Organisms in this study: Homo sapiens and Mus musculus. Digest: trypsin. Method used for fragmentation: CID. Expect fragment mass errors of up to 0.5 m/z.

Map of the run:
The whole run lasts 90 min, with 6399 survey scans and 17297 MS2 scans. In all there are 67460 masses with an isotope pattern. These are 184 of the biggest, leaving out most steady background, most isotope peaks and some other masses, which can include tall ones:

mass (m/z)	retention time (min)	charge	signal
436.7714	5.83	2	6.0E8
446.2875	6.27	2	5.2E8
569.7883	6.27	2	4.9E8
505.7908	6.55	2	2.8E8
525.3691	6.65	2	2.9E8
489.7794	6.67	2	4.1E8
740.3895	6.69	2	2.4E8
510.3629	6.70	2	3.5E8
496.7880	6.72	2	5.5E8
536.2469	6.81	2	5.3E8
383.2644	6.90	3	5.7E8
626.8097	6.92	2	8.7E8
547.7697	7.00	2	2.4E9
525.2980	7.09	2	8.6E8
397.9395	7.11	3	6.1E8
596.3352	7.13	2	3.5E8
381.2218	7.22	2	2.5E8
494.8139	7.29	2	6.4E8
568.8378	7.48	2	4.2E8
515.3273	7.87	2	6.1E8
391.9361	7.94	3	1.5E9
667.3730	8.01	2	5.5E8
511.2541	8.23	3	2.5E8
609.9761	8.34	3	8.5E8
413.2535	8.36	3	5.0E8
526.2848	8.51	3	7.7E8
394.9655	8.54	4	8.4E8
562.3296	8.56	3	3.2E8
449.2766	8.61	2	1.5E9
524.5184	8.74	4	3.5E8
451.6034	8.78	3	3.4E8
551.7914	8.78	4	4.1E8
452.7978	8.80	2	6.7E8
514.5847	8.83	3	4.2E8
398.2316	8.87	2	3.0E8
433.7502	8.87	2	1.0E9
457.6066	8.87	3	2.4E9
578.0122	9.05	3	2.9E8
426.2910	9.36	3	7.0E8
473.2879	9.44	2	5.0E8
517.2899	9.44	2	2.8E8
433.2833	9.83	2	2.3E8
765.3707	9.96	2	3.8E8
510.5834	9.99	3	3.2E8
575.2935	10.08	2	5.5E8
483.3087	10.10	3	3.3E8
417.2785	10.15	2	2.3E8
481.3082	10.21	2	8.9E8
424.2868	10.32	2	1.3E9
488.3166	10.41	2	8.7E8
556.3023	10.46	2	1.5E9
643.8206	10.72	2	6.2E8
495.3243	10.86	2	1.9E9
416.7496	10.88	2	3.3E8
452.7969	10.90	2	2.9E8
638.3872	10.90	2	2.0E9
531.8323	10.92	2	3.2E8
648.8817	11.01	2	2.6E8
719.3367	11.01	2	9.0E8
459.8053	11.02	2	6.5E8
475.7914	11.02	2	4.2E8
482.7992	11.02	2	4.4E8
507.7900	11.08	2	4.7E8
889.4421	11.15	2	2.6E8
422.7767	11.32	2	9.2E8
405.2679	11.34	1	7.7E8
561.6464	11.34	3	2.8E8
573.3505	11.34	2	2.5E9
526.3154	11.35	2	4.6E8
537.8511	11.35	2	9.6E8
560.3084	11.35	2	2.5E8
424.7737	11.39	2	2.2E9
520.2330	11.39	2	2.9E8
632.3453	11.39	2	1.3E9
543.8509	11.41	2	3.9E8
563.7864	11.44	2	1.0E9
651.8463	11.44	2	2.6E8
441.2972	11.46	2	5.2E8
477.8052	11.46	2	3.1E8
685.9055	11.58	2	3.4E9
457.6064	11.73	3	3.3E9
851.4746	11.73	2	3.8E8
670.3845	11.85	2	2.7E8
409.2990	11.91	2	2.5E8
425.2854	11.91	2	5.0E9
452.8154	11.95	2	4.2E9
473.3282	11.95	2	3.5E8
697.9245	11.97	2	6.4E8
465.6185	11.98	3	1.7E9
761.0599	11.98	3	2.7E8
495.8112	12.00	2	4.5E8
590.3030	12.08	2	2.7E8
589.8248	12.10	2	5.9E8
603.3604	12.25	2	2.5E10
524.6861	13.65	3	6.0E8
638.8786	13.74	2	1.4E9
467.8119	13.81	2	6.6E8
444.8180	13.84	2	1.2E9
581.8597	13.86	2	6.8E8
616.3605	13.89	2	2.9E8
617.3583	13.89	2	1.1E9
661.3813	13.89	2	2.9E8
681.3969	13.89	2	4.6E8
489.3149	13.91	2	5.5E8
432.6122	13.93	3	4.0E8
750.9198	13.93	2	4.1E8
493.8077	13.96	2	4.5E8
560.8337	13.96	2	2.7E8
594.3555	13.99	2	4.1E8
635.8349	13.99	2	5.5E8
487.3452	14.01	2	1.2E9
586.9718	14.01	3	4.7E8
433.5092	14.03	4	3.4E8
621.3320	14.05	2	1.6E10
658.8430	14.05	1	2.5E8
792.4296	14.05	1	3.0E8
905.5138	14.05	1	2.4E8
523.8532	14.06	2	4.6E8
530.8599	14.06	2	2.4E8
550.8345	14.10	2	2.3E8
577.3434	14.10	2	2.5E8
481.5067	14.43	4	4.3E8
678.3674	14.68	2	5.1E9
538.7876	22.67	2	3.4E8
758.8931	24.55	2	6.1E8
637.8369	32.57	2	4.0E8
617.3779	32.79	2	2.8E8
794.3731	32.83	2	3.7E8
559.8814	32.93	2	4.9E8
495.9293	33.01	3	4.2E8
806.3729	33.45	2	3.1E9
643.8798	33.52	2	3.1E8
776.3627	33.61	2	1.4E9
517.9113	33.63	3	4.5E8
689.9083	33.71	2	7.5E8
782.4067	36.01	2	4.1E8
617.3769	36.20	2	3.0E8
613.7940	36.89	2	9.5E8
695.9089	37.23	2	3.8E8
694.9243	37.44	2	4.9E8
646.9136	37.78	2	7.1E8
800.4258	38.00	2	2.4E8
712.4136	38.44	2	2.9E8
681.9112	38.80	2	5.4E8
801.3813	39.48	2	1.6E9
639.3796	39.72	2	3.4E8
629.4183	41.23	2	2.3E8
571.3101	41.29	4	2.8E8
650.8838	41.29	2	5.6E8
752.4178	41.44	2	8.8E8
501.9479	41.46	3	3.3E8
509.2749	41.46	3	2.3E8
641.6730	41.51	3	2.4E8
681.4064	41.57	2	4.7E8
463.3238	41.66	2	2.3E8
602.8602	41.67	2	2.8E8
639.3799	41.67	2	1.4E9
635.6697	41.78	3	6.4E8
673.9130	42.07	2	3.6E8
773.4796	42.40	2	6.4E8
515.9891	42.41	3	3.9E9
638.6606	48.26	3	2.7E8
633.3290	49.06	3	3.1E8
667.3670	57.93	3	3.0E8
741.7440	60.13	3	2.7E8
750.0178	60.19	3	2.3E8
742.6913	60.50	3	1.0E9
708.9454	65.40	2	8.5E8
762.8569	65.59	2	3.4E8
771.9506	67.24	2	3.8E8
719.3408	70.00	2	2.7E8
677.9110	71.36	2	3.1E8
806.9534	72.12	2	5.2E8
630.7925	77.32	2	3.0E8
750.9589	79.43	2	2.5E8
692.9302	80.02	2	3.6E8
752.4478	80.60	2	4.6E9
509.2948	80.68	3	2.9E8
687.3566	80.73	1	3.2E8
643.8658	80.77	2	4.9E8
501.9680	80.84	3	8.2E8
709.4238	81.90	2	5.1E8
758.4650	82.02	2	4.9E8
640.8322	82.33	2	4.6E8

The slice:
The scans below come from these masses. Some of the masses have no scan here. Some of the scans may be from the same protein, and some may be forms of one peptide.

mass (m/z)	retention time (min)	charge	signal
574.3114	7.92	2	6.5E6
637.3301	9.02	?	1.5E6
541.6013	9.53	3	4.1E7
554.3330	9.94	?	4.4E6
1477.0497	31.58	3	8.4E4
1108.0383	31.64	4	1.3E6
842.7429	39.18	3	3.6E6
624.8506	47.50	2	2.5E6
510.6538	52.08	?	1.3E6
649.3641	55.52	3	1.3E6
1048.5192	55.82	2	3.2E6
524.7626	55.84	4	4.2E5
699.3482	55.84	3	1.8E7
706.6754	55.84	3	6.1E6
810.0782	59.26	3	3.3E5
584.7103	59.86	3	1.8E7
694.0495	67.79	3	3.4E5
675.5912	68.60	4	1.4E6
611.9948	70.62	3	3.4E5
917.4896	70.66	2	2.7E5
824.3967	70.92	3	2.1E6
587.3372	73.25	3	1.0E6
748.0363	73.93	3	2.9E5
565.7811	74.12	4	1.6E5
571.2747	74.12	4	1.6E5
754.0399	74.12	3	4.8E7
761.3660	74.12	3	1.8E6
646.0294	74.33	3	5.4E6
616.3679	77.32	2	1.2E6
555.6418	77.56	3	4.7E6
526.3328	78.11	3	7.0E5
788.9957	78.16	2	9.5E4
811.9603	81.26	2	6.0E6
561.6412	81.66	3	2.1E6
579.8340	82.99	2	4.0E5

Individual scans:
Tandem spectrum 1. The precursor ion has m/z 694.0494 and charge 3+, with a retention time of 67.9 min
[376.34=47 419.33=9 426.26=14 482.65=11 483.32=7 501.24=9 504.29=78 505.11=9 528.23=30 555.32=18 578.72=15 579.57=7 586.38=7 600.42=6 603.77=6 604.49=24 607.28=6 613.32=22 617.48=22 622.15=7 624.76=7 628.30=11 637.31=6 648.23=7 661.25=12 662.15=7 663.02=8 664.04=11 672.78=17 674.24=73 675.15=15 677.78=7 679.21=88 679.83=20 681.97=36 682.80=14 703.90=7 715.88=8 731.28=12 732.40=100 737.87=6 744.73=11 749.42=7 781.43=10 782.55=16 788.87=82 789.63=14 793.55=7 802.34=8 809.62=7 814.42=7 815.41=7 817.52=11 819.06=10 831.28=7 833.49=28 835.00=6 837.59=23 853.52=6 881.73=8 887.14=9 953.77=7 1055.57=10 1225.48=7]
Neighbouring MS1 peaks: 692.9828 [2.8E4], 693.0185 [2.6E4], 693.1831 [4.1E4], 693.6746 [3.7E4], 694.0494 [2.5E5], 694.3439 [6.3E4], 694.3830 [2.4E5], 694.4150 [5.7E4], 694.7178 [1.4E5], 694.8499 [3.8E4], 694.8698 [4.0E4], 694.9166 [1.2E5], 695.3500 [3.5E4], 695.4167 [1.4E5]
Shortlist:
* (tmt)-PVC(cam)PVC(cam)LTSYGIQK(tmt) - confident
Explained peaks: 376.34 -> y1 | 419.33 -> y5 2+ | 426.26 -> b2 | 504.29 -> y2 | 505.11 -> y2 isotope | 528.23 -> b7 2+ | 578.72 -> b8 2+ | 586.38 -> b3 | 600.42 -> y3-NH3 | 617.48 -> y3 | 674.24 -> y4 | 675.15 -> y4 isotope | 703.90 -> b10 2+ | 732.40 -> b11 2+ | 782.55 -> b5 | 788.87 -> b12 2+ | 819.06 -> y12-H2O 2+ | 837.59 -> y5 | 1055.57 -> b7

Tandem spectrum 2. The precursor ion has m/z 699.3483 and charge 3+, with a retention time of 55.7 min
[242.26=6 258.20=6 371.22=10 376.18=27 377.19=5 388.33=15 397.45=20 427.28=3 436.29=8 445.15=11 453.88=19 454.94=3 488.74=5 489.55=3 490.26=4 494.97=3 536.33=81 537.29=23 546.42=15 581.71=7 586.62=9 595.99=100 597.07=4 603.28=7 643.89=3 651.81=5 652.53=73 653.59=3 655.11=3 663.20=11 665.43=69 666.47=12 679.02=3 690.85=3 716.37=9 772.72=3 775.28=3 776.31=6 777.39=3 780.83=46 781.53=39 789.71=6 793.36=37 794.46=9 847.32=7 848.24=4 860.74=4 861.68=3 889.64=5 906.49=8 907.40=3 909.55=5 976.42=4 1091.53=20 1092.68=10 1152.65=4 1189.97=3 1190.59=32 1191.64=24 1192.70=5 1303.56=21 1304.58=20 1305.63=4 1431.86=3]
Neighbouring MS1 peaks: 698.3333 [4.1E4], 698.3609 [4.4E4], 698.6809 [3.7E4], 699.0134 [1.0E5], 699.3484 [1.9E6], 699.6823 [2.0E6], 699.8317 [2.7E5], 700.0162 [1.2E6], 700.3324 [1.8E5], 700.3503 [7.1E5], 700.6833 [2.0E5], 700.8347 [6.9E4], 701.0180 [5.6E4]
Shortlist:
* (tmt)-ELMDEEDVLQEC(cam)K(tmt) - confident
Explained peaks: 376.18 -> y1 | 377.19 -> y1 isotope | 397.45 -> y4 2+ | 453.88 -> y5 2+ | 488.74 -> b6 2+ | 536.33 -> y2 | 537.29 -> y2 isotope | 546.42 -> b7 2+ | 595.99 -> b8 2+ | 603.28 -> b3 | 652.53 -> b9 2+ | 665.43 -> y3 | 666.47 -> y3 isotope | 716.37 -> b10 2+ | 776.31 -> y4-NH3 | 777.39 -> y4-NH3 isotope | 780.83 -> b11 2+ | 793.36 -> y4 | 794.46 -> y4 isotope | 847.32 -> b5 | 848.24 -> b5 isotope | 906.49 -> y5 | 907.40 -> y5 isotope | 976.42 -> b6 | 1091.53 -> b7 | 1092.68 -> b7 isotope | 1190.59 -> b8 | 1191.64 -> b8 isotope | 1303.56 -> b9 | 1304.58 -> b9 isotope | 1431.86 -> b10

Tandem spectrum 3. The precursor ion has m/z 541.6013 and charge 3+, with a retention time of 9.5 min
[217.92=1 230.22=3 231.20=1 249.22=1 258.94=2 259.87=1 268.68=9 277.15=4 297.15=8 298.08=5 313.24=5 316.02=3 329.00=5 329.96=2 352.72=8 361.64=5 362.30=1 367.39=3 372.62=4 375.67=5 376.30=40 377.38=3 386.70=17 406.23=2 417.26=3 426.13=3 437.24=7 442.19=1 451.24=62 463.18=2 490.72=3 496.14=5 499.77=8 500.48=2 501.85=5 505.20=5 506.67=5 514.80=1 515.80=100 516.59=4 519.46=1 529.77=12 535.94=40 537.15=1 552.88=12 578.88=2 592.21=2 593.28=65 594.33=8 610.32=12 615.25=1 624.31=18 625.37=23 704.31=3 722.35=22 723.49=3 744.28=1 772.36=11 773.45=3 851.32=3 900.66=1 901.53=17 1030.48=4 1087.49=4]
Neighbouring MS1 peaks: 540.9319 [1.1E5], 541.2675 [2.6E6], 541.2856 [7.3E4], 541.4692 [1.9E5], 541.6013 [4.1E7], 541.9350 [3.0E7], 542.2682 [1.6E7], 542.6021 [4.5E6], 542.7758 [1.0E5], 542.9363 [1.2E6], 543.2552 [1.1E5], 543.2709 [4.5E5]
Shortlist:
* (tmt)-HEEFEEGC(cam)K(tmt) - confident
Explained peaks: 268.68 -> y2 2+ | 297.15 -> y3 2+ | 313.24 -> b3 2+ | 361.64 -> y4 2+ | 367.39 -> b1 | 376.30 -> y1 | 377.38 -> y1 isotope | 386.70 -> b4 2+ | 426.13 -> y5 2+ | 451.24 -> b5 2+ | 496.14 -> b2 | 499.77 -> y6 2+ | 515.80 -> b6 2+ | 593.28 -> y3 | 594.33 -> y3 isotope | 624.31 -> b8 2+ | 625.37 -> b3 | 704.31 -> y4-H2O | 722.35 -> y4 | 723.49 -> y4 isotope | 772.36 -> b4 | 773.45 -> b4 isotope | 851.32 -> y5 | 901.53 -> b5 | 1030.48 -> b6 | 1087.49 -> b7

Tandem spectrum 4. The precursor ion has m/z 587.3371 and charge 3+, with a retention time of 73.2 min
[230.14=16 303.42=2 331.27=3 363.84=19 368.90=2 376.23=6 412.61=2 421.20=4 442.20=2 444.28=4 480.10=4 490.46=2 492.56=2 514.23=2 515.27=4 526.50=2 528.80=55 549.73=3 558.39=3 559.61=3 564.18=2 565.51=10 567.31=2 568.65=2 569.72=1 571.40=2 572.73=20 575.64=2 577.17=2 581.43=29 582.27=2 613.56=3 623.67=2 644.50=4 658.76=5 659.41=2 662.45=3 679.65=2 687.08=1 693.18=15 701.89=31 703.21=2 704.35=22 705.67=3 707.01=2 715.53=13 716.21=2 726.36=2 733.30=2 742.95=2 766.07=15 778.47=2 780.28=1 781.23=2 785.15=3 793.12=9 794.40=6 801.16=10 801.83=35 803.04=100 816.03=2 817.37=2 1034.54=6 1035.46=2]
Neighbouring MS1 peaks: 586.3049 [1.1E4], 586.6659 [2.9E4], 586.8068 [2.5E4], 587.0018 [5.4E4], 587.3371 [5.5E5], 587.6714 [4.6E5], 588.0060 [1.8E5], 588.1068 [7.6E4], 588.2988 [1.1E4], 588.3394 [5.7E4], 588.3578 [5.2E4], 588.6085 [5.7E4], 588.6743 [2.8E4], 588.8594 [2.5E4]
Shortlist: no reliable match

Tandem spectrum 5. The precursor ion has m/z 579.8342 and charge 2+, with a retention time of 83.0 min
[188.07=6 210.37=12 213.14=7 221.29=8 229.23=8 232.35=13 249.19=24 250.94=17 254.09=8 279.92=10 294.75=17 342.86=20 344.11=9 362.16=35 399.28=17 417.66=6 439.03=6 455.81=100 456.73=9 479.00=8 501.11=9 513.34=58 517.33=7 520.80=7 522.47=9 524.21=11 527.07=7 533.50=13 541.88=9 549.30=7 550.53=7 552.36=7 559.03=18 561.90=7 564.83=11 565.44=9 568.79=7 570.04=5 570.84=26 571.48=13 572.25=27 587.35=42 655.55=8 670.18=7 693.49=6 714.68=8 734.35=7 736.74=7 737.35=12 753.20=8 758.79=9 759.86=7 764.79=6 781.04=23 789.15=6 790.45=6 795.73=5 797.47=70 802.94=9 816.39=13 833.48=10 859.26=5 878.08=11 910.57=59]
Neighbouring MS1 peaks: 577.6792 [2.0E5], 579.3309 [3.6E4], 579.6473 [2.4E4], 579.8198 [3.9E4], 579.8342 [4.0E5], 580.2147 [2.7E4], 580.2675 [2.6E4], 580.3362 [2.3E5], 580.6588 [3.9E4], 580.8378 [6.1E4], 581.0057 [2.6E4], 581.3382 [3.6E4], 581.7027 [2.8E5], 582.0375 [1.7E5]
Shortlist: not identified

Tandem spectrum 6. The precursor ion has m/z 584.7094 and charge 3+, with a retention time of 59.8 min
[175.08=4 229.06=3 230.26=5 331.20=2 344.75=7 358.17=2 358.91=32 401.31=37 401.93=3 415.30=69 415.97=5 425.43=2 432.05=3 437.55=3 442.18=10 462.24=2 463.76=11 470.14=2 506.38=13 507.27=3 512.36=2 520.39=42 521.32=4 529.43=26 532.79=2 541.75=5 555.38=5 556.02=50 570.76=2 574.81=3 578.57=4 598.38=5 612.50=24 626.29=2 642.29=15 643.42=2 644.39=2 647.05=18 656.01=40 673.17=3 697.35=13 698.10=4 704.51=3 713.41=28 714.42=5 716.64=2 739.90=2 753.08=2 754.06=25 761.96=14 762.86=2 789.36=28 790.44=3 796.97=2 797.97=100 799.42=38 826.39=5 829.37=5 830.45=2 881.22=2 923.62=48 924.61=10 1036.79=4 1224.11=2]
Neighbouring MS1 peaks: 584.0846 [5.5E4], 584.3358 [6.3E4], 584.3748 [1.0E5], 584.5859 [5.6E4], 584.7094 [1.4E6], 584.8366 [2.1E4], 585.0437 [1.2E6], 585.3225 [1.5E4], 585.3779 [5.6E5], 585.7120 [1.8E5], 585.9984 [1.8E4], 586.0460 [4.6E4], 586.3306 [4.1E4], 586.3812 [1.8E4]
Shortlist:
* (tmt)-EK(tmt)LPLAISPVAR - confident
Explained peaks: 175.08 -> y1 | 229.06 -> y2-NH3 | 358.91 -> b2 2+ or b1 | 415.30 -> b3 2+ | 442.18 -> y4 | 463.76 -> b4 2+ | 520.39 -> b5 2+ | 529.43 -> y5 | 556.02 -> b6 2+ | 612.50 -> b7 2+ | 642.29 -> y6 | 643.42 -> y6 isotope | 647.05 -> b8-H2O 2+ | 656.01 -> b8 2+ | 697.35 -> y11 2+ | 704.51 -> b9 2+ | 713.41 -> y7 | 714.42 -> y7 isotope | 754.06 -> b10 2+ | 789.36 -> b11 2+ | 826.39 -> y8 | 829.37 -> b3 | 830.45 -> b3 isotope | 923.62 -> y9 | 924.61 -> y9 isotope

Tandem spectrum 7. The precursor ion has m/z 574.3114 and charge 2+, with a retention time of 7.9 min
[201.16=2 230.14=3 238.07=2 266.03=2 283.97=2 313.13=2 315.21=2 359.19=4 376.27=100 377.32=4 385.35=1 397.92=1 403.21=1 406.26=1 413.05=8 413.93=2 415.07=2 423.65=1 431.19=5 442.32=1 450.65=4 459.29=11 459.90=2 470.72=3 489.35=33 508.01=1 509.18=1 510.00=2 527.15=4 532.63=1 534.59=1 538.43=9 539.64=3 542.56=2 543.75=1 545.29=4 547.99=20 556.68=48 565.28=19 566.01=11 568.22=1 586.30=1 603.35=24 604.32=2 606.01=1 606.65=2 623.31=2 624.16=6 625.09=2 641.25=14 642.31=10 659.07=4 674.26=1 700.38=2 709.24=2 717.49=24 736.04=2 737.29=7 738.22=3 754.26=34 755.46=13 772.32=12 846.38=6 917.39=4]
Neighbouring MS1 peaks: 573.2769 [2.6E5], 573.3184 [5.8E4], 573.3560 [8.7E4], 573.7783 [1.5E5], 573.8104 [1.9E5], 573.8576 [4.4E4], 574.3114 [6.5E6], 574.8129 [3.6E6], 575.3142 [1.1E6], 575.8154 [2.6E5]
Shortlist:
* ETAENNLK(tmt) - confident
Explained peaks: 283.97 -> b3-H2O | 376.27 -> y1 | 377.32 -> y1 isotope | 413.05 -> b4-H2O | 413.93 -> b4-H2O isotope | 431.19 -> b4 | 459.29 -> y6 2+ | 489.35 -> y2 | 527.15 -> b5-H2O | 545.29 -> b5 | 565.28 -> precursor-H2O 2+ | 603.35 -> y3 | 604.32 -> y3 isotope | 641.25 -> b6-H2O | 659.07 -> b6 | 700.38 -> y4-NH3 | 717.49 -> y4 | 754.26 -> b7-H2O | 755.46 -> b7-H2O isotope | 772.32 -> b7 | 846.38 -> y5 | 917.39 -> y6

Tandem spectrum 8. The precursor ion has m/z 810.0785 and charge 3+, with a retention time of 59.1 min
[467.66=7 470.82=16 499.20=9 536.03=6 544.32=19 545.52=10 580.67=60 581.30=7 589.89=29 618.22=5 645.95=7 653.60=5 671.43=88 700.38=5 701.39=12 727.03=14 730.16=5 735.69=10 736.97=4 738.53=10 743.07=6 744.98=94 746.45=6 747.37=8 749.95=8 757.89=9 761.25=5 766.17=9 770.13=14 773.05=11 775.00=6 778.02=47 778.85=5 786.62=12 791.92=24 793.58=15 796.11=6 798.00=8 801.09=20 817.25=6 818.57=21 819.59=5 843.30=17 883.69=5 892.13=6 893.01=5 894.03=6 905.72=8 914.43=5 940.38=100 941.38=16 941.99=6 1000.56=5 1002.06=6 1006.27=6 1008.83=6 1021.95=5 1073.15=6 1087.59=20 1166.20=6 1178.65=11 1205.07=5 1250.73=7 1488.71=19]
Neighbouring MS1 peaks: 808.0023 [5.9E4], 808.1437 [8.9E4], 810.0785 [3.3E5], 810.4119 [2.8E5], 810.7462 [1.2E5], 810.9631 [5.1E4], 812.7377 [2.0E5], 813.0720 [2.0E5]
Shortlist:
* (tmt)-SLDTTASTTAYFPPGATLNDR - confident
Explained peaks: 470.82 -> y9 2+ | 499.20 -> y4-H2O | 544.32 -> y10 2+ | 589.89 -> b10 2+ | 618.22 -> y5 | 671.43 -> b11 2+ | 744.98 -> b12 2+ | 746.45 -> y7 | 747.37 -> b5 | 793.58 -> b13 2+ | 818.57 -> b6 | 819.59 -> b6 isotope | 843.30 -> y8 | 892.13 -> y17 2+ | 905.72 -> b7 or b16 2+ | 940.38 -> y9 | 941.38 -> y9 isotope | 1087.59 -> y10 | 1178.65 -> b10 | 1250.73 -> y11 | 1488.71 -> b12

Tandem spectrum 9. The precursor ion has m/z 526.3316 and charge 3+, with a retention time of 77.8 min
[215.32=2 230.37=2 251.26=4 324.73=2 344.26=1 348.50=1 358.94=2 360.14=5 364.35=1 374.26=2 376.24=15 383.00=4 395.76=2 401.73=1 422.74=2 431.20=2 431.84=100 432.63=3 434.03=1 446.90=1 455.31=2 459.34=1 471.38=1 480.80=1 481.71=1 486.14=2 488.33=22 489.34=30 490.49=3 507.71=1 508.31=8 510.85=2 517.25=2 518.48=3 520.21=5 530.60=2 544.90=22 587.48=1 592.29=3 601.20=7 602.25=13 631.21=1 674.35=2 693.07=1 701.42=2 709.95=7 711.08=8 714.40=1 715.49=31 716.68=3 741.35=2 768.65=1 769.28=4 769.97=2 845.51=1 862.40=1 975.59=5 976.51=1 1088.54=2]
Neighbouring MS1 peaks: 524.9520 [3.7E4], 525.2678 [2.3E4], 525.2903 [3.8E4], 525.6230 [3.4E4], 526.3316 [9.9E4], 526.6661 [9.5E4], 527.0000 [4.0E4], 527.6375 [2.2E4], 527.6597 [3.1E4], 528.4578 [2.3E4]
Shortlist:
* (tmt)-RDFVDLIIK(tmt) - confident
Explained peaks: 251.26 -> b2 2+ | 324.73 -> b3 2+ | 374.26 -> b4 2+ | 376.24 -> y1 | 422.74 -> b5-H2O 2+ | 431.84 -> b5 2+ | 488.33 -> b6 2+ | 489.34 -> y2 | 490.49 -> y2 isotope | 544.90 -> b7 2+ | 592.29 -> b8-H2O 2+ | 602.25 -> y3 | 715.49 -> y4 | 716.68 -> y4 isotope | 862.40 -> b5 | 975.59 -> b6 | 976.51 -> b6 isotope

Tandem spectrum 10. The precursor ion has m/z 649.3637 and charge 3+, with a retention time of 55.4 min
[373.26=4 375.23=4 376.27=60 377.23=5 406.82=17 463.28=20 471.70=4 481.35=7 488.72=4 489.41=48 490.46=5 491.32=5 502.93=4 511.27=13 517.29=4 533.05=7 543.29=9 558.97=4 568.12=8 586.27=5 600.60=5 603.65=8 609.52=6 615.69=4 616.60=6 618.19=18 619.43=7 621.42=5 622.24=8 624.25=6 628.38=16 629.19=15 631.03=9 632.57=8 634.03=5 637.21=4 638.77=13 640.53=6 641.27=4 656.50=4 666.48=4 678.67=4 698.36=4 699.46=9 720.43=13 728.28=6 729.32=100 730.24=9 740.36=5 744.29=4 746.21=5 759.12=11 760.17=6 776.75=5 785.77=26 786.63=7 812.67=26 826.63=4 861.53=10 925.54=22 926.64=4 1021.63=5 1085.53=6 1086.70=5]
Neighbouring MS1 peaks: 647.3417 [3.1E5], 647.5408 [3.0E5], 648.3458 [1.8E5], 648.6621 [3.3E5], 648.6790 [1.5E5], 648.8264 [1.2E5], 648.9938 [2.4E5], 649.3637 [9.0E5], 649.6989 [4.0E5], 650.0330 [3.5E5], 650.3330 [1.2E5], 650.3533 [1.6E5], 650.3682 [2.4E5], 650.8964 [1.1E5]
Shortlist:
* (tmt)-GGNQLLLC(cam)DQELK(tmt) - confident
Explained peaks: 376.27 -> y1 | 377.23 -> y1 isotope | 406.82 -> b6 2+ | 463.28 -> b7 2+ | 489.41 -> y2 | 490.46 -> y2 isotope | 511.27 -> y6 2+ | 543.29 -> b8 2+ | 568.12 -> y7 2+ | 586.27 -> b4 | 699.46 -> b5 | 720.43 -> b11-H2O 2+ | 729.32 -> b11 2+ | 785.77 -> b12 2+ | 861.53 -> y5 | 925.54 -> b7 | 926.64 -> b7 isotope | 1021.63 -> y6

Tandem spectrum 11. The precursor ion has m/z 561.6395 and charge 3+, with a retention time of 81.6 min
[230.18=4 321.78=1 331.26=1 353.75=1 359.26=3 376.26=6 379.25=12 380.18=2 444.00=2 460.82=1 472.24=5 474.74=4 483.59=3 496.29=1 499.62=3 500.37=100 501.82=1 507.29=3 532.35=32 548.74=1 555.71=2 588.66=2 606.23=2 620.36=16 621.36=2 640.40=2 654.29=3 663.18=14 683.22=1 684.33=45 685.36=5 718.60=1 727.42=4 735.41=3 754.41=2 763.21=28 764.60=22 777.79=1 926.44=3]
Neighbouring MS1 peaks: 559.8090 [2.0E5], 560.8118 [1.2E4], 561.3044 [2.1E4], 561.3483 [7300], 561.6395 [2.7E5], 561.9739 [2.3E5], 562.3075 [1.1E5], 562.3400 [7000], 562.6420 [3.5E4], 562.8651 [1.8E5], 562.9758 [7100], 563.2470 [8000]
Shortlist:
* (tmt)-ELPDLEDLMK(tmt) plus a sodium ion in place of a proton (+21.982 Da), site not determined - fairly confident
Explained peaks: 376.26 -> y1 | 472.24 -> b2 | 474.74 -> b6 2+ | 500.37 -> y6 2+ | 507.29 -> y2 | 532.35 -> b7 2+ | 606.23 -> y8 2+ | 620.36 -> y3 | 621.36 -> y3 isotope | 663.18 -> y9 2+ | 684.33 -> b4 | 685.36 -> b4 isotope | 735.41 -> y4

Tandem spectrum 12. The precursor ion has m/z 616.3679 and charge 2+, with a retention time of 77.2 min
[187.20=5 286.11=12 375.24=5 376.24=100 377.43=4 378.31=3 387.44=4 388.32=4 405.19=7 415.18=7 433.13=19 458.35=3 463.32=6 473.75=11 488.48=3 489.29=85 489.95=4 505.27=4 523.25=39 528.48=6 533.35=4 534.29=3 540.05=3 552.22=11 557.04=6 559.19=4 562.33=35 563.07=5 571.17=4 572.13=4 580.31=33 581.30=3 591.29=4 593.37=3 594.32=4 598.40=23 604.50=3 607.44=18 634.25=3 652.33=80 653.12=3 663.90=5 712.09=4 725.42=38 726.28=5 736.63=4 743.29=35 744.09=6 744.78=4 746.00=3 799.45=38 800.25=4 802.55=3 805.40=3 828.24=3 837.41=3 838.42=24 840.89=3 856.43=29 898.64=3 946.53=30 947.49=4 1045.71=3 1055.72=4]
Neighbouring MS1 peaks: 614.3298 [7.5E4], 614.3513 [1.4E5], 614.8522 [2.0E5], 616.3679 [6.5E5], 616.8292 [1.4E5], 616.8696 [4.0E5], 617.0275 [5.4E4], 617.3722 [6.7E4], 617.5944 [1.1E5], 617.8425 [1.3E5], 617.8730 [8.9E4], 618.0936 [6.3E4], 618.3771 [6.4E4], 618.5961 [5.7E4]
Shortlist:
* SVVFFYIK(tmt) - confident
Explained peaks: 187.20 -> b2 | 286.11 -> b3 | 376.24 -> y1 | 377.43 -> y1 isotope | 405.19 -> a4 | 415.18 -> b4-H2O | 433.13 -> b4 | 473.75 -> y5 2+ | 489.29 -> y2 | 523.25 -> y6 2+ | 552.22 -> a5 | 562.33 -> b5-H2O | 580.31 -> b5 | 581.30 -> b5 isotope | 607.44 -> precursor-H2O 2+ | 652.33 -> y3 | 743.29 -> b6 | 799.45 -> y4 | 838.42 -> b7-H2O | 856.43 -> b7 | 946.53 -> y5 | 947.49 -> y5 isotope | 1045.71 -> y6

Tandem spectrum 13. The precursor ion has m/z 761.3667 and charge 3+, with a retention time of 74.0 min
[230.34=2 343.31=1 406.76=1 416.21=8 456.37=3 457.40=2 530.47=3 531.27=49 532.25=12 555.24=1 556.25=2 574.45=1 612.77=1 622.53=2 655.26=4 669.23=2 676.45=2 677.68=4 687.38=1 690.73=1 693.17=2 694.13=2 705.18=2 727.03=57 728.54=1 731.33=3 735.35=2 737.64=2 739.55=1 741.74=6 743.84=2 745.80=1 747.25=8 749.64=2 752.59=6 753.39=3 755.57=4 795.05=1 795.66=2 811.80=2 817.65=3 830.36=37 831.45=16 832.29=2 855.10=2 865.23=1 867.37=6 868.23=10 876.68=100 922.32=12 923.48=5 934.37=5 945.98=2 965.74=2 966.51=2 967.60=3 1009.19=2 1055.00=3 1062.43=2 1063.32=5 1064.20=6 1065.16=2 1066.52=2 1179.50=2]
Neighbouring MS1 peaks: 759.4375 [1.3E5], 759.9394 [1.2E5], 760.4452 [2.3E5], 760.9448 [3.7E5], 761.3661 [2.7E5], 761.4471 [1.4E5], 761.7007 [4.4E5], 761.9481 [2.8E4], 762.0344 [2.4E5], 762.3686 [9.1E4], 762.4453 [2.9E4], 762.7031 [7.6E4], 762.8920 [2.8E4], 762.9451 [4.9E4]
Shortlist:
* (tmt)-ADDPNSIFLIDHAWTC(cam)R with a sodium ion in place of a proton (+21.982 Da); the site is not settled - fairly confident
Explained peaks: 416.21 -> b2 | 531.27 -> b3 | 532.25 -> b3 isotope | 693.17 -> y5 | 727.03 -> b11 2+ | 755.57 -> precursor-H2O 3+ | 830.36 -> y6 | 831.45 -> y6 isotope | 867.37 -> y14-H2O 2+ | 868.23 -> y14-NH3 2+ | 876.68 -> y14 2+ | 1062.43 -> y8-H2O

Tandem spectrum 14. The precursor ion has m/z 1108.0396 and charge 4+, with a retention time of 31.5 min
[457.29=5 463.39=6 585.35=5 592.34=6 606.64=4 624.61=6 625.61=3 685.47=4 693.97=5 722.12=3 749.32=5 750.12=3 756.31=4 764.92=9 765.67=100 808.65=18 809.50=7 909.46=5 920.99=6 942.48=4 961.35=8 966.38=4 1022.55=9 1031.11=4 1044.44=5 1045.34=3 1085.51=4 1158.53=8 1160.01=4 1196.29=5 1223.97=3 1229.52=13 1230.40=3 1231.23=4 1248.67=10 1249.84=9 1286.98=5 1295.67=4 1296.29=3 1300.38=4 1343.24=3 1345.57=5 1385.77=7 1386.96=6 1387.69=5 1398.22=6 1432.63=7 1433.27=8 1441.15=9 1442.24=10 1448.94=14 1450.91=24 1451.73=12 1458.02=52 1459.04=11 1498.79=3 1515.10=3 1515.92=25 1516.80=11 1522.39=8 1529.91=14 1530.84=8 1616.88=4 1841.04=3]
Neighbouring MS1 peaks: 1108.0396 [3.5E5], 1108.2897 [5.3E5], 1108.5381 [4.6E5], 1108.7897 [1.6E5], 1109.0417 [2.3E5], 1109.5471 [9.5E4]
Shortlist:
* (tmt)-NIQQDNSEAGTQPQVQTDGQQTSQSPPSPELTSEESK(tmt) - confident
Explained peaks: 457.29 -> b2 | 463.39 -> y2 | 585.35 -> b3 | 592.34 -> y3 | 765.67 -> y12 2+ | 808.65 -> y5 | 809.50 -> y5 isotope | 909.46 -> y6 | 942.48 -> b6 | 1022.55 -> y7 | 1031.11 -> y17 2+ | 1158.53 -> b8 | 1229.52 -> b9 | 1230.40 -> b9 isotope | 1248.67 -> y9 | 1249.84 -> y9 isotope | 1295.67 -> y22 2+ | 1343.24 -> b23 2+ | 1387.69 -> b11 | 1398.22 -> b24-H2O 2+ | 1432.63 -> y11 | 1448.94 -> y25-H2O 2+ | 1450.91 -> b25 2+ | 1458.02 -> y25 2+ | 1498.79 -> b12-NH3 | 1515.92 -> b12 | 1516.80 -> b12 isotope | 1529.91 -> y12 | 1530.84 -> y12 isotope | 1616.88 -> y13

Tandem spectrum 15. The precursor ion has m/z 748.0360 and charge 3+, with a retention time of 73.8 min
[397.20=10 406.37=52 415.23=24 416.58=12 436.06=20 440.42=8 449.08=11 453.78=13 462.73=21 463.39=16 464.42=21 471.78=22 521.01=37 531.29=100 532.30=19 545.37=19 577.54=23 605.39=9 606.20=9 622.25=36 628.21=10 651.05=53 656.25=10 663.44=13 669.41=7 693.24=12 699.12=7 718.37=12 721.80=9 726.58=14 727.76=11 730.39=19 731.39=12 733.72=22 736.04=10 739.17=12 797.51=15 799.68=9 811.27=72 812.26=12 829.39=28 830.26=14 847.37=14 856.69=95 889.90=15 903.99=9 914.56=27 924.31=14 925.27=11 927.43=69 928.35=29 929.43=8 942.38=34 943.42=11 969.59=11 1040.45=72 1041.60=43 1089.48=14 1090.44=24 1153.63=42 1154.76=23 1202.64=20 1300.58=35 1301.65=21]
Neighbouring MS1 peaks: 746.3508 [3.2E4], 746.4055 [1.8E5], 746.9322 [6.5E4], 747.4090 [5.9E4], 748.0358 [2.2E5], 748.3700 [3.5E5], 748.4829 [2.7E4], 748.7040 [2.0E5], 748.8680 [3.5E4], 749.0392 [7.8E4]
Against scan 13, the neutral mass is about 39.99 Da lighter. Recurring here: that scan's b3 and y5. Moved by the same mass, divided by the ion's charge: scan 13's y14 2+ to 856.69.
Shortlist:
* (tmt)-ADDPNSIFLID(-h2o)HAWTC(cam)R - fairly confident
Explained peaks: 436.06 -> y3 | 464.42 -> y7 2+ | 521.01 -> y8 2+ | 531.29 -> b3 | 532.30 -> b3 isotope | 545.37 -> b8 2+ | 577.54 -> y9 2+ | 622.25 -> y4 | 628.21 -> b4 | 651.05 -> y10 2+ | 693.24 -> y5 | 699.12 -> y11-NH3 2+ | 811.27 -> b13 2+ | 829.39 -> b6 | 830.26 -> b6 isotope | 856.69 -> y14 2+ | 903.99 -> b14 2+ | 927.43 -> y7 | 928.35 -> y7 isotope | 942.38 -> b7 | 943.42 -> b7 isotope | 1040.45 -> y8 | 1041.60 -> y8 isotope | 1089.48 -> b8 | 1153.63 -> y9 | 1154.76 -> y9 isotope | 1202.64 -> b9 | 1300.58 -> y10 | 1301.65 -> y10 isotope

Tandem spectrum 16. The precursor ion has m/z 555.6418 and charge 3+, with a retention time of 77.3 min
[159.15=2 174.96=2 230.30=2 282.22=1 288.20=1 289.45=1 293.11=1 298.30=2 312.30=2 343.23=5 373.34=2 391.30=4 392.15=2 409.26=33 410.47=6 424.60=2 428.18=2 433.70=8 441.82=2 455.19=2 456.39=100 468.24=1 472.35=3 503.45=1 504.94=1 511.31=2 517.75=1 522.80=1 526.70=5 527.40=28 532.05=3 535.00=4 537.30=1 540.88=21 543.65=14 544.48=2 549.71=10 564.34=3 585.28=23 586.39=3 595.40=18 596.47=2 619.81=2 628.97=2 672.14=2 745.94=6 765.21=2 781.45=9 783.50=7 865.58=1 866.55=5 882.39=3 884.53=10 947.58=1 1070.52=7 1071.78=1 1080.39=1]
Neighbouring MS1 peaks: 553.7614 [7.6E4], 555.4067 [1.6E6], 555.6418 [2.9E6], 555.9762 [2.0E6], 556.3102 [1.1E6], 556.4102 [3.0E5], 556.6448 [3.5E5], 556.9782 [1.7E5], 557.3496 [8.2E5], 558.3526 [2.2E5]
Shortlist:
* (tmt)-ELIPTTWWPHR - confident
Explained peaks: 159.15 -> Imm-W | 298.30 -> y4 2+ | 312.30 -> y2 | 409.26 -> y3 | 433.70 -> b6-H2O 2+ or y6-NH3 2+ | 441.82 -> y6 2+ | 472.35 -> b2 | 540.88 -> y8 2+ | 549.71 -> precursor-H2O 3+ | 585.28 -> b3 | 586.39 -> b3 isotope | 595.40 -> y4 | 596.47 -> y4 isotope | 628.97 -> b8 2+ | 745.94 -> b10 2+ | 781.45 -> y5 | 783.50 -> b5 | 866.55 -> b6-H2O | 882.39 -> y6 | 884.53 -> b6 | 1070.52 -> b7

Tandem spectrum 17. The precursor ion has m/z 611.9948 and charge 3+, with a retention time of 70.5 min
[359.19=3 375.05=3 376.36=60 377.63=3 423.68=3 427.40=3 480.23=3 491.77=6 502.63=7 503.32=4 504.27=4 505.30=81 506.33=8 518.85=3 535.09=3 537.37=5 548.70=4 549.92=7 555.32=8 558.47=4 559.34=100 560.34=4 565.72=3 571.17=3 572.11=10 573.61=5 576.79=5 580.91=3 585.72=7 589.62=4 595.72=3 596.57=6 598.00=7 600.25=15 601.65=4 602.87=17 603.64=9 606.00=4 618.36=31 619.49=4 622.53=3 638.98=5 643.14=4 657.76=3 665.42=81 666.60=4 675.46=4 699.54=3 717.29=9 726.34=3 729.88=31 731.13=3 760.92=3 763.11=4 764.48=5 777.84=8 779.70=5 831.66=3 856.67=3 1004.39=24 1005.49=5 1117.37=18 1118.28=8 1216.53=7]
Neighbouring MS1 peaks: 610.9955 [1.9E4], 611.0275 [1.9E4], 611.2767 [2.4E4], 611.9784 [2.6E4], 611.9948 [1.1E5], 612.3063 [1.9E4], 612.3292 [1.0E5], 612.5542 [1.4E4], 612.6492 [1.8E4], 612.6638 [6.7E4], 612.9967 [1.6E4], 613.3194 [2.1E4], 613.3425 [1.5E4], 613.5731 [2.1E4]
Shortlist:
* (tmt)-YMDSYDIVLEK(tmt) - confident
Explained peaks: 376.36 -> y1 | 502.63 -> b6 2+ | 505.30 -> y2 | 506.33 -> y2 isotope | 559.34 -> b7 2+ | 618.36 -> y3 | 619.49 -> y3 isotope | 665.42 -> b9 2+ | 717.29 -> y4 | 726.34 -> b4 | 729.88 -> b10 2+ | 1004.39 -> b6 | 1005.49 -> b6 isotope | 1117.37 -> b7 | 1118.28 -> b7 isotope | 1216.53 -> b8

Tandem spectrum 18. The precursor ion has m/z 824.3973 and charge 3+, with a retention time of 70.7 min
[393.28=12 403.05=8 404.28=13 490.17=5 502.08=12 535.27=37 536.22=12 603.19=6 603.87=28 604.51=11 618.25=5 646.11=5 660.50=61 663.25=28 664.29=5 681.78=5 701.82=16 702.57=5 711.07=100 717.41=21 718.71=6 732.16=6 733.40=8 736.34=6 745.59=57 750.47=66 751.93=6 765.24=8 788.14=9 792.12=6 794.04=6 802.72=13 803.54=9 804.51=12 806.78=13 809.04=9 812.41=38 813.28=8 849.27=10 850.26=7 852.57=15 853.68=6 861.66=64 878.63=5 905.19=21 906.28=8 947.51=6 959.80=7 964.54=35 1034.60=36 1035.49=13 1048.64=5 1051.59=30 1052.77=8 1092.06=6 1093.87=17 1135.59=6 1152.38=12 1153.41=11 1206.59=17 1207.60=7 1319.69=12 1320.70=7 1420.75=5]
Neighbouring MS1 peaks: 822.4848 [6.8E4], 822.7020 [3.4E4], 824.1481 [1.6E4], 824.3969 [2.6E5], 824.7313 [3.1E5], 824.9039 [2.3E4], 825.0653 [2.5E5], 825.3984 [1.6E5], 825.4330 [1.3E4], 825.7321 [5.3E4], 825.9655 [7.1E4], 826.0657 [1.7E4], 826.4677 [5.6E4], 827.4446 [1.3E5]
Shortlist:
* (tmt)-YPNISC(cam)ELLTSDVSQMNDR - confident
Explained peaks: 393.28 -> b1 | 404.28 -> y3 | 490.17 -> b2 | 535.27 -> y4 | 536.22 -> y4 isotope | 604.51 -> b3 | 660.50 -> b9 2+ | 663.25 -> y5 | 664.29 -> y5 isotope | 701.82 -> b10-H2O 2+ | 711.07 -> b10 2+ | 717.41 -> b4 | 733.40 -> y6-NH3 | 745.59 -> b11-H2O 2+ or y13-H2O 2+ | 750.47 -> y6 | 804.51 -> b5 | 849.27 -> y7 | 852.57 -> b13-H2O 2+ | 861.66 -> b13 2+ | 905.19 -> b14 2+ | 964.54 -> y8 or b6 | 1034.60 -> b16 2+ | 1051.59 -> y9 | 1052.77 -> y9 isotope | 1135.59 -> y10-NH3 | 1152.38 -> y10 | 1153.41 -> y10 isotope | 1206.59 -> b8 | 1207.60 -> b8 isotope | 1319.69 -> b9 | 1320.70 -> b9 isotope | 1420.75 -> b10

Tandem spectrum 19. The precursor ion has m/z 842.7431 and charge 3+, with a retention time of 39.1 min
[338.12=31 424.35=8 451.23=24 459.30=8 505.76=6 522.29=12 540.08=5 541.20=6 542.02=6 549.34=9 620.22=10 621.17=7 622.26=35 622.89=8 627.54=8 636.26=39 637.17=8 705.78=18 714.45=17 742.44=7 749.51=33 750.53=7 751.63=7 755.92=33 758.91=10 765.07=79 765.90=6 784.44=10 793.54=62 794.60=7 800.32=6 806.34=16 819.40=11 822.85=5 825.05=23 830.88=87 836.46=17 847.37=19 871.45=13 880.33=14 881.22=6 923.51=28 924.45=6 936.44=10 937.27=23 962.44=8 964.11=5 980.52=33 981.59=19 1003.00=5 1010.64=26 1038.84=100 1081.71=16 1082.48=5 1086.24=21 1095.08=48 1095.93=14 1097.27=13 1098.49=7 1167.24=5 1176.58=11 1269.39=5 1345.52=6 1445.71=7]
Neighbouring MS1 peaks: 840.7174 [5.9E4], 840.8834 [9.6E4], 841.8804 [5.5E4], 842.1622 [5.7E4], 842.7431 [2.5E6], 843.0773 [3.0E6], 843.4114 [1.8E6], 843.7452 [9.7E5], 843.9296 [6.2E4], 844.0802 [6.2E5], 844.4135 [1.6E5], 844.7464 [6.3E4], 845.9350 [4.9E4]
Shortlist:
* (tmt)-TQYPQYSC(cam)STTGSSLNAIYR - confident
Explained peaks: 338.12 -> y2 | 424.35 -> b5 2+ | 451.23 -> y3 | 459.30 -> b2 | 522.29 -> y4 | 541.20 -> y10 2+ | 549.34 -> b7 2+ | 622.26 -> b3 | 636.26 -> y5 | 637.17 -> y5 isotope | 714.45 -> b10-H2O 2+ | 749.51 -> y6 | 750.53 -> y6 isotope | 758.91 -> y14 2+ | 765.07 -> b11-H2O 2+ | 793.54 -> b12-H2O 2+ | 819.40 -> y7-NH3 or a5 | 836.46 -> y7 | 847.37 -> b5 | 880.33 -> b14-H2O 2+ | 923.51 -> y8 | 924.45 -> y8 isotope | 962.44 -> y9-H2O | 980.52 -> y9 | 981.59 -> y9 isotope | 1003.00 -> b16 2+ | 1010.64 -> b6 | 1038.84 -> b17 2+ | 1081.71 -> y10 | 1086.24 -> b18-H2O 2+ | 1095.08 -> b18 2+ | 1176.58 -> b19 2+ | 1445.71 -> b10

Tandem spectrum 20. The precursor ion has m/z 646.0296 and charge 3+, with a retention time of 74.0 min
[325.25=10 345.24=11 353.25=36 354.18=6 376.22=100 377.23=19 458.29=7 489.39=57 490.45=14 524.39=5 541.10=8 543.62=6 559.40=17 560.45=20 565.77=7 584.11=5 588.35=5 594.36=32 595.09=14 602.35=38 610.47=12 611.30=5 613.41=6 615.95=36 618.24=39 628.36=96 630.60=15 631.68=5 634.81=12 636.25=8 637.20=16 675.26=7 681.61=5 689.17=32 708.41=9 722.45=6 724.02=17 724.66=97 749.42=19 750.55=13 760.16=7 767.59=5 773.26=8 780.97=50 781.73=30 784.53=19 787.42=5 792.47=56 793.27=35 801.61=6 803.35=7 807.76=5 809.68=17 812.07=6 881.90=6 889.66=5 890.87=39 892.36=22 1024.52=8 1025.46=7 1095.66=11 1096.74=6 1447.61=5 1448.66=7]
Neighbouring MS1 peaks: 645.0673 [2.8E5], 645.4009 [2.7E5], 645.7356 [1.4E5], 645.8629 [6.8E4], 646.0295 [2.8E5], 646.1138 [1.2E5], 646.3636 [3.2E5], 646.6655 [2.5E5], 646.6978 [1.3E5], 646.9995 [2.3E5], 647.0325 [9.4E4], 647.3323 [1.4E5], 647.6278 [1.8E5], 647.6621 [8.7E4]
Shortlist:
* VGPVPWLGPQTDEAIK(tmt) - confident
Explained peaks: 325.25 -> a4 | 345.24 -> y4 2+ | 353.25 -> b4 | 354.18 -> b4 isotope | 376.22 -> y1 | 377.23 -> y1 isotope | 489.39 -> y2 | 490.45 -> y2 isotope | 560.45 -> y3 | 565.77 -> y8 2+ | 594.36 -> y9 2+ | 636.25 -> b6 | 689.17 -> b13 2+ | 724.66 -> b14 2+ | 749.42 -> b7 | 780.97 -> b15 2+ | 787.42 -> y5-NH3 | 792.47 -> y12 2+ | 890.87 -> y14 2+ | 1447.61 -> b14

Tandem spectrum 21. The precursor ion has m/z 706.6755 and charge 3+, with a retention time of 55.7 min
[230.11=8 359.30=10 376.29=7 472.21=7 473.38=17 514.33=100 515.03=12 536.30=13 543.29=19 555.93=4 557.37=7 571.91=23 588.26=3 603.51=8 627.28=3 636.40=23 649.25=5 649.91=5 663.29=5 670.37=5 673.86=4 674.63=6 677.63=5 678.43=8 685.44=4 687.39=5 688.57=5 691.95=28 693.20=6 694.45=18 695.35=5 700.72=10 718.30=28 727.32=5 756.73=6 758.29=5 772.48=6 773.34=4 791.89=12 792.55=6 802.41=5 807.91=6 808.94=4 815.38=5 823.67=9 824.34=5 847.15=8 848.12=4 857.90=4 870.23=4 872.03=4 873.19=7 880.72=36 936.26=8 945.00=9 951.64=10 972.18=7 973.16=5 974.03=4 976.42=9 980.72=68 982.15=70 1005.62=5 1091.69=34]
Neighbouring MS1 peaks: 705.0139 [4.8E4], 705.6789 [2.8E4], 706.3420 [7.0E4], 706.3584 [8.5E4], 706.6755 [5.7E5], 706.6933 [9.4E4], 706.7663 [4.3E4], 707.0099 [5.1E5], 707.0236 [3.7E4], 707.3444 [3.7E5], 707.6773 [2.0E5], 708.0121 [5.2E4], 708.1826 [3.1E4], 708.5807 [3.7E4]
Relative to scan 2, the neutral mass is about 21.98 Da heavier. The peaks in common include scan 2's b3, b6, b7, y1 and y2. Shifted by that mass, divided by the ion's charge: scan 2's b11 2+ to 791.89, y3 to 687.39, y4 to 815.38.
Shortlist:
* (tmt)-ELMDEEDVLQEC(cam)K(tmt) and a sodium ion in place of a proton (+21.982 Da), position not fixed by the fragments - fairly confident
Explained peaks: 359.30 -> b1 | 376.29 -> y1 | 472.21 -> b2 | 514.33 -> y6 2+ | 536.30 -> y2 | 571.91 -> y7 2+ | 603.51 -> b3 | 636.40 -> y8 2+ | 687.39 -> y3 | 691.95 -> y9-H2O 2+ | 718.30 -> b4 | 758.29 -> y10 2+ | 791.89 -> b11 2+ | 815.38 -> y4 | 823.67 -> y11 2+ | 880.72 -> y12 2+ | 976.42 -> b6 | 1091.69 -> b7

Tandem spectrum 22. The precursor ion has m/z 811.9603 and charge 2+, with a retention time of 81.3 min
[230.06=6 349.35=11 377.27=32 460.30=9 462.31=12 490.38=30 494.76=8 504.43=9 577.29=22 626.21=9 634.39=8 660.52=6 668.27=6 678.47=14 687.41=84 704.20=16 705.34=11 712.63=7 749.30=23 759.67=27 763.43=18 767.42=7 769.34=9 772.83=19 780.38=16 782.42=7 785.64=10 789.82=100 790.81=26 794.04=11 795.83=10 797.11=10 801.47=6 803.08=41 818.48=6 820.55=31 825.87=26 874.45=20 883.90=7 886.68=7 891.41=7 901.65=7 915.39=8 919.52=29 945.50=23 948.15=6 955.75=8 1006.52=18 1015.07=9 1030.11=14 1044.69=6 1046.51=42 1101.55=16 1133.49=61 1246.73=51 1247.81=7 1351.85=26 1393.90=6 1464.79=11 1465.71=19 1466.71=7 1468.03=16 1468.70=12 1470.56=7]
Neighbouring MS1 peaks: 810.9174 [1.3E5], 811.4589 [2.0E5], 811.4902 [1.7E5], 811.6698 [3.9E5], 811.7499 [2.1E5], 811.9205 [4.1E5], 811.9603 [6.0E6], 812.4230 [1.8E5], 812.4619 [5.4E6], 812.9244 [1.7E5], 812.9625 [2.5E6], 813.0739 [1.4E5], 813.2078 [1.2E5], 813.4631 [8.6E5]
Shortlist:
* (tmt)-FLSTAAVSLMTPR - confident
Explained peaks: 349.35 -> a1 | 377.27 -> b1 | 462.31 -> a2 | 490.38 -> b2 | 504.43 -> y4 | 577.29 -> b3 | 660.52 -> b4-H2O | 678.47 -> b4 | 687.41 -> y6-NH3 | 704.20 -> y6 | 749.30 -> b5 | 803.08 -> precursor-H2O 2+ | 820.55 -> b6 | 874.45 -> y8 | 891.41 -> a7 | 901.65 -> b7-H2O | 919.52 -> b7 | 945.50 -> y9 | 1006.52 -> b8 | 1046.51 -> y10 | 1101.55 -> b9-H2O | 1133.49 -> y11 | 1246.73 -> y12 | 1247.81 -> y12 isotope | 1351.85 -> b11

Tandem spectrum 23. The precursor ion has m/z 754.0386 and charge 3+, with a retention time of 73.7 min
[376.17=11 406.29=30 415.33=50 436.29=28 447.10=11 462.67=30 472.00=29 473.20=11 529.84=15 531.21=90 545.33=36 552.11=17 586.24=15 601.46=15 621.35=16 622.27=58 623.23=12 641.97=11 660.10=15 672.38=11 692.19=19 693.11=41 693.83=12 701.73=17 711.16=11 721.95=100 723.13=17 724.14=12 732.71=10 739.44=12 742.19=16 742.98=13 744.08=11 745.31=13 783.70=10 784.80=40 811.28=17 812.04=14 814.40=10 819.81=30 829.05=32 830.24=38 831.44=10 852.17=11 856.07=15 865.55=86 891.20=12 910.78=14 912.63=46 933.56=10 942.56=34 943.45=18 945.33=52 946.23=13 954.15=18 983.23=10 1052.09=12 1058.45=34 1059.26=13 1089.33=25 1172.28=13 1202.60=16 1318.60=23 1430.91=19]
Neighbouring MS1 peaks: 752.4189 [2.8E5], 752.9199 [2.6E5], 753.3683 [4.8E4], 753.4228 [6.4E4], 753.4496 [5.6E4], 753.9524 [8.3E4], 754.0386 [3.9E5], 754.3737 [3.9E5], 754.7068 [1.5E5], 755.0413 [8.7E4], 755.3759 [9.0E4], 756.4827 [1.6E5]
Against scan 15, the neutral mass is about 18.01 Da heavier. The peaks in common include that scan's b3, b7, b8, b8 2+, b9, y3, y4 and y5. Shifted by that mass, divided by the ion's charge: scan 15's b13 2+ to 819.81, b14 2+ to 912.63, y7 to 945.33, y8 to 1058.45, y8 2+ to 529.84.
Shortlist:
* (tmt)-ADDPNSIFLIDHAWTC(cam)R - confident
Explained peaks: 436.29 -> y3 | 529.84 -> y8 2+ | 531.21 -> b3 | 545.33 -> b8 2+ | 586.24 -> y9 2+ | 622.27 -> y4 | 623.23 -> y4 isotope | 660.10 -> y10 2+ | 693.11 -> y5 | 742.19 -> b5 | 784.80 -> b12 2+ | 819.81 -> b13 2+ | 830.24 -> y6 | 865.55 -> y14 2+ | 912.63 -> b14 2+ | 942.56 -> b7 | 943.45 -> b7 isotope | 945.33 -> y7 | 946.23 -> y7 isotope | 1058.45 -> y8 | 1059.26 -> y8 isotope | 1089.33 -> b8 | 1202.60 -> b9 | 1318.60 -> y10

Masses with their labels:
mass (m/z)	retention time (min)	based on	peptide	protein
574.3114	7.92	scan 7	ETAENNLK(tmt)	Hsph1
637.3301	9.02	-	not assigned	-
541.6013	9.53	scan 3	(tmt)-HEEFEEGC(cam)K(tmt)	Glod4
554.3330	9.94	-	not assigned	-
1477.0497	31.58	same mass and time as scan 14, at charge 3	(tmt)-NIQQDNSEAGTQPQVQTDGQQTSQSPPSPELTSEESK(tmt)	Hsph1
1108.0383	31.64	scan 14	(tmt)-NIQQDNSEAGTQPQVQTDGQQTSQSPPSPELTSEESK(tmt)	Hsph1
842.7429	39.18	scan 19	(tmt)-TQYPQYSC(cam)STTGSSLNAIYR	Fech
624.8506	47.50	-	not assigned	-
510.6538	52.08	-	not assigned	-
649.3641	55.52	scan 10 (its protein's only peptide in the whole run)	(tmt)-GGNQLLLC(cam)DQELK(tmt)	Haus3 (rests on one peptide)
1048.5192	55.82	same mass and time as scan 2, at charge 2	(tmt)-ELMDEEDVLQEC(cam)K(tmt)	Ppp6r3
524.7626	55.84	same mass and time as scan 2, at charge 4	(tmt)-ELMDEEDVLQEC(cam)K(tmt)	Ppp6r3
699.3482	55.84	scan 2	(tmt)-ELMDEEDVLQEC(cam)K(tmt)	Ppp6r3
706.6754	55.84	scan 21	(tmt)-ELMDEEDVLQEC(cam)K(tmt), carrying a sodium ion in place of a proton (+21.982 Da) at an undetermined site	Ppp6r3
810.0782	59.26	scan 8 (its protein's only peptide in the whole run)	(tmt)-SLDTTASTTAYFPPGATLNDR	Dnajc10 (rests on one peptide)
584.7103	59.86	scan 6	(tmt)-EK(tmt)LPLAISPVAR	Ttll12
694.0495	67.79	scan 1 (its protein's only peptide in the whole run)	(tmt)-PVC(cam)PVC(cam)LTSYGIQK(tmt)	Dtx3l (rests on one peptide)
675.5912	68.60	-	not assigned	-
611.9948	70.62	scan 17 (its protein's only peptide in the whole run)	(tmt)-YMDSYDIVLEK(tmt)	Nt5c3b (rests on one peptide)
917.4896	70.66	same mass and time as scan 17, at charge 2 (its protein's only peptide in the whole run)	(tmt)-YMDSYDIVLEK(tmt)	Nt5c3b (rests on one peptide)
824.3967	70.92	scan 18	(tmt)-YPNISC(cam)ELLTSDVSQMNDR	Ppp6r3
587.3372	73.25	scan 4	not assigned	-
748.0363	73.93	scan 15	(tmt)-ADDPNSIFLID(-h2o)HAWTC(cam)R	Ttll12
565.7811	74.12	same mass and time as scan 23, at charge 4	(tmt)-ADDPNSIFLIDHAWTC(cam)R	Ttll12
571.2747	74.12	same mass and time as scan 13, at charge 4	(tmt)-ADDPNSIFLIDHAWTC(cam)R with a sodium ion in place of a proton (+21.982 Da) (unlocalised)	Ttll12
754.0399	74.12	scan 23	(tmt)-ADDPNSIFLIDHAWTC(cam)R	Ttll12
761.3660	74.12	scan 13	(tmt)-ADDPNSIFLIDHAWTC(cam)R, carrying a sodium ion in place of a proton (+21.982 Da) at an undetermined site	Ttll12
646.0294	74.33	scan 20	VGPVPWLGPQTDEAIK(tmt)	Fech
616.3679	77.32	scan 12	SVVFFYIK(tmt)	Rnf123
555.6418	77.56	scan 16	(tmt)-ELIPTTWWPHR	Rnf123
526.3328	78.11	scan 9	(tmt)-RDFVDLIIK(tmt)	Ppp6r3
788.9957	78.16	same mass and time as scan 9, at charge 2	(tmt)-RDFVDLIIK(tmt)	Ppp6r3
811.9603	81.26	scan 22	(tmt)-FLSTAAVSLMTPR	Rnf123
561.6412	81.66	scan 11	(tmt)-ELPDLEDLMK(tmt) with a sodium ion in place of a proton (+21.982 Da); the site is not settled	Glod4
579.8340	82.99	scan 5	not assigned	-

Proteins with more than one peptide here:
- Scans 2, 9, 18 and 21: 3 peptides of Serine/threonine-protein phosphatase 6 regulatory subunit 3 (Ppp6r3, Q922D4). These scans cover residues 26-38, 77-95 and 147-155 of its 844 residues.
- Scans 3 and 11: 2 peptides of Glyoxalase domain-containing protein 4 (Glod4, Q9CPV4). These scans cover residues 34-42 and 210-219 of its 298 residues.
- Scans 6, 13, 15 and 23: 2 peptides of Tubulin--tyrosine ligase-like protein 12 (Ttll12, Q3UDE2). These scans cover residues 106-122 and 283-294 of its 639 residues.
- Scans 7 and 14: 2 peptides of Heat shock protein 105 kDa (Hsph1, Q61699). These scans cover residues 127-134 and 531-567 of its 858 residues.
- Scans 12, 16 and 22: 3 peptides of E3 ubiquitin-protein ligase RNF123 (Rnf123, Q5XPI3). These scans cover residues 432-439, 451-461 and 684-696 of its 1314 residues.
- Scans 19 and 20: 2 peptides of Ferrochelatase, mitochondrial (Fech, P22315). These scans cover residues 188-207 and 304-319 of its 422 residues.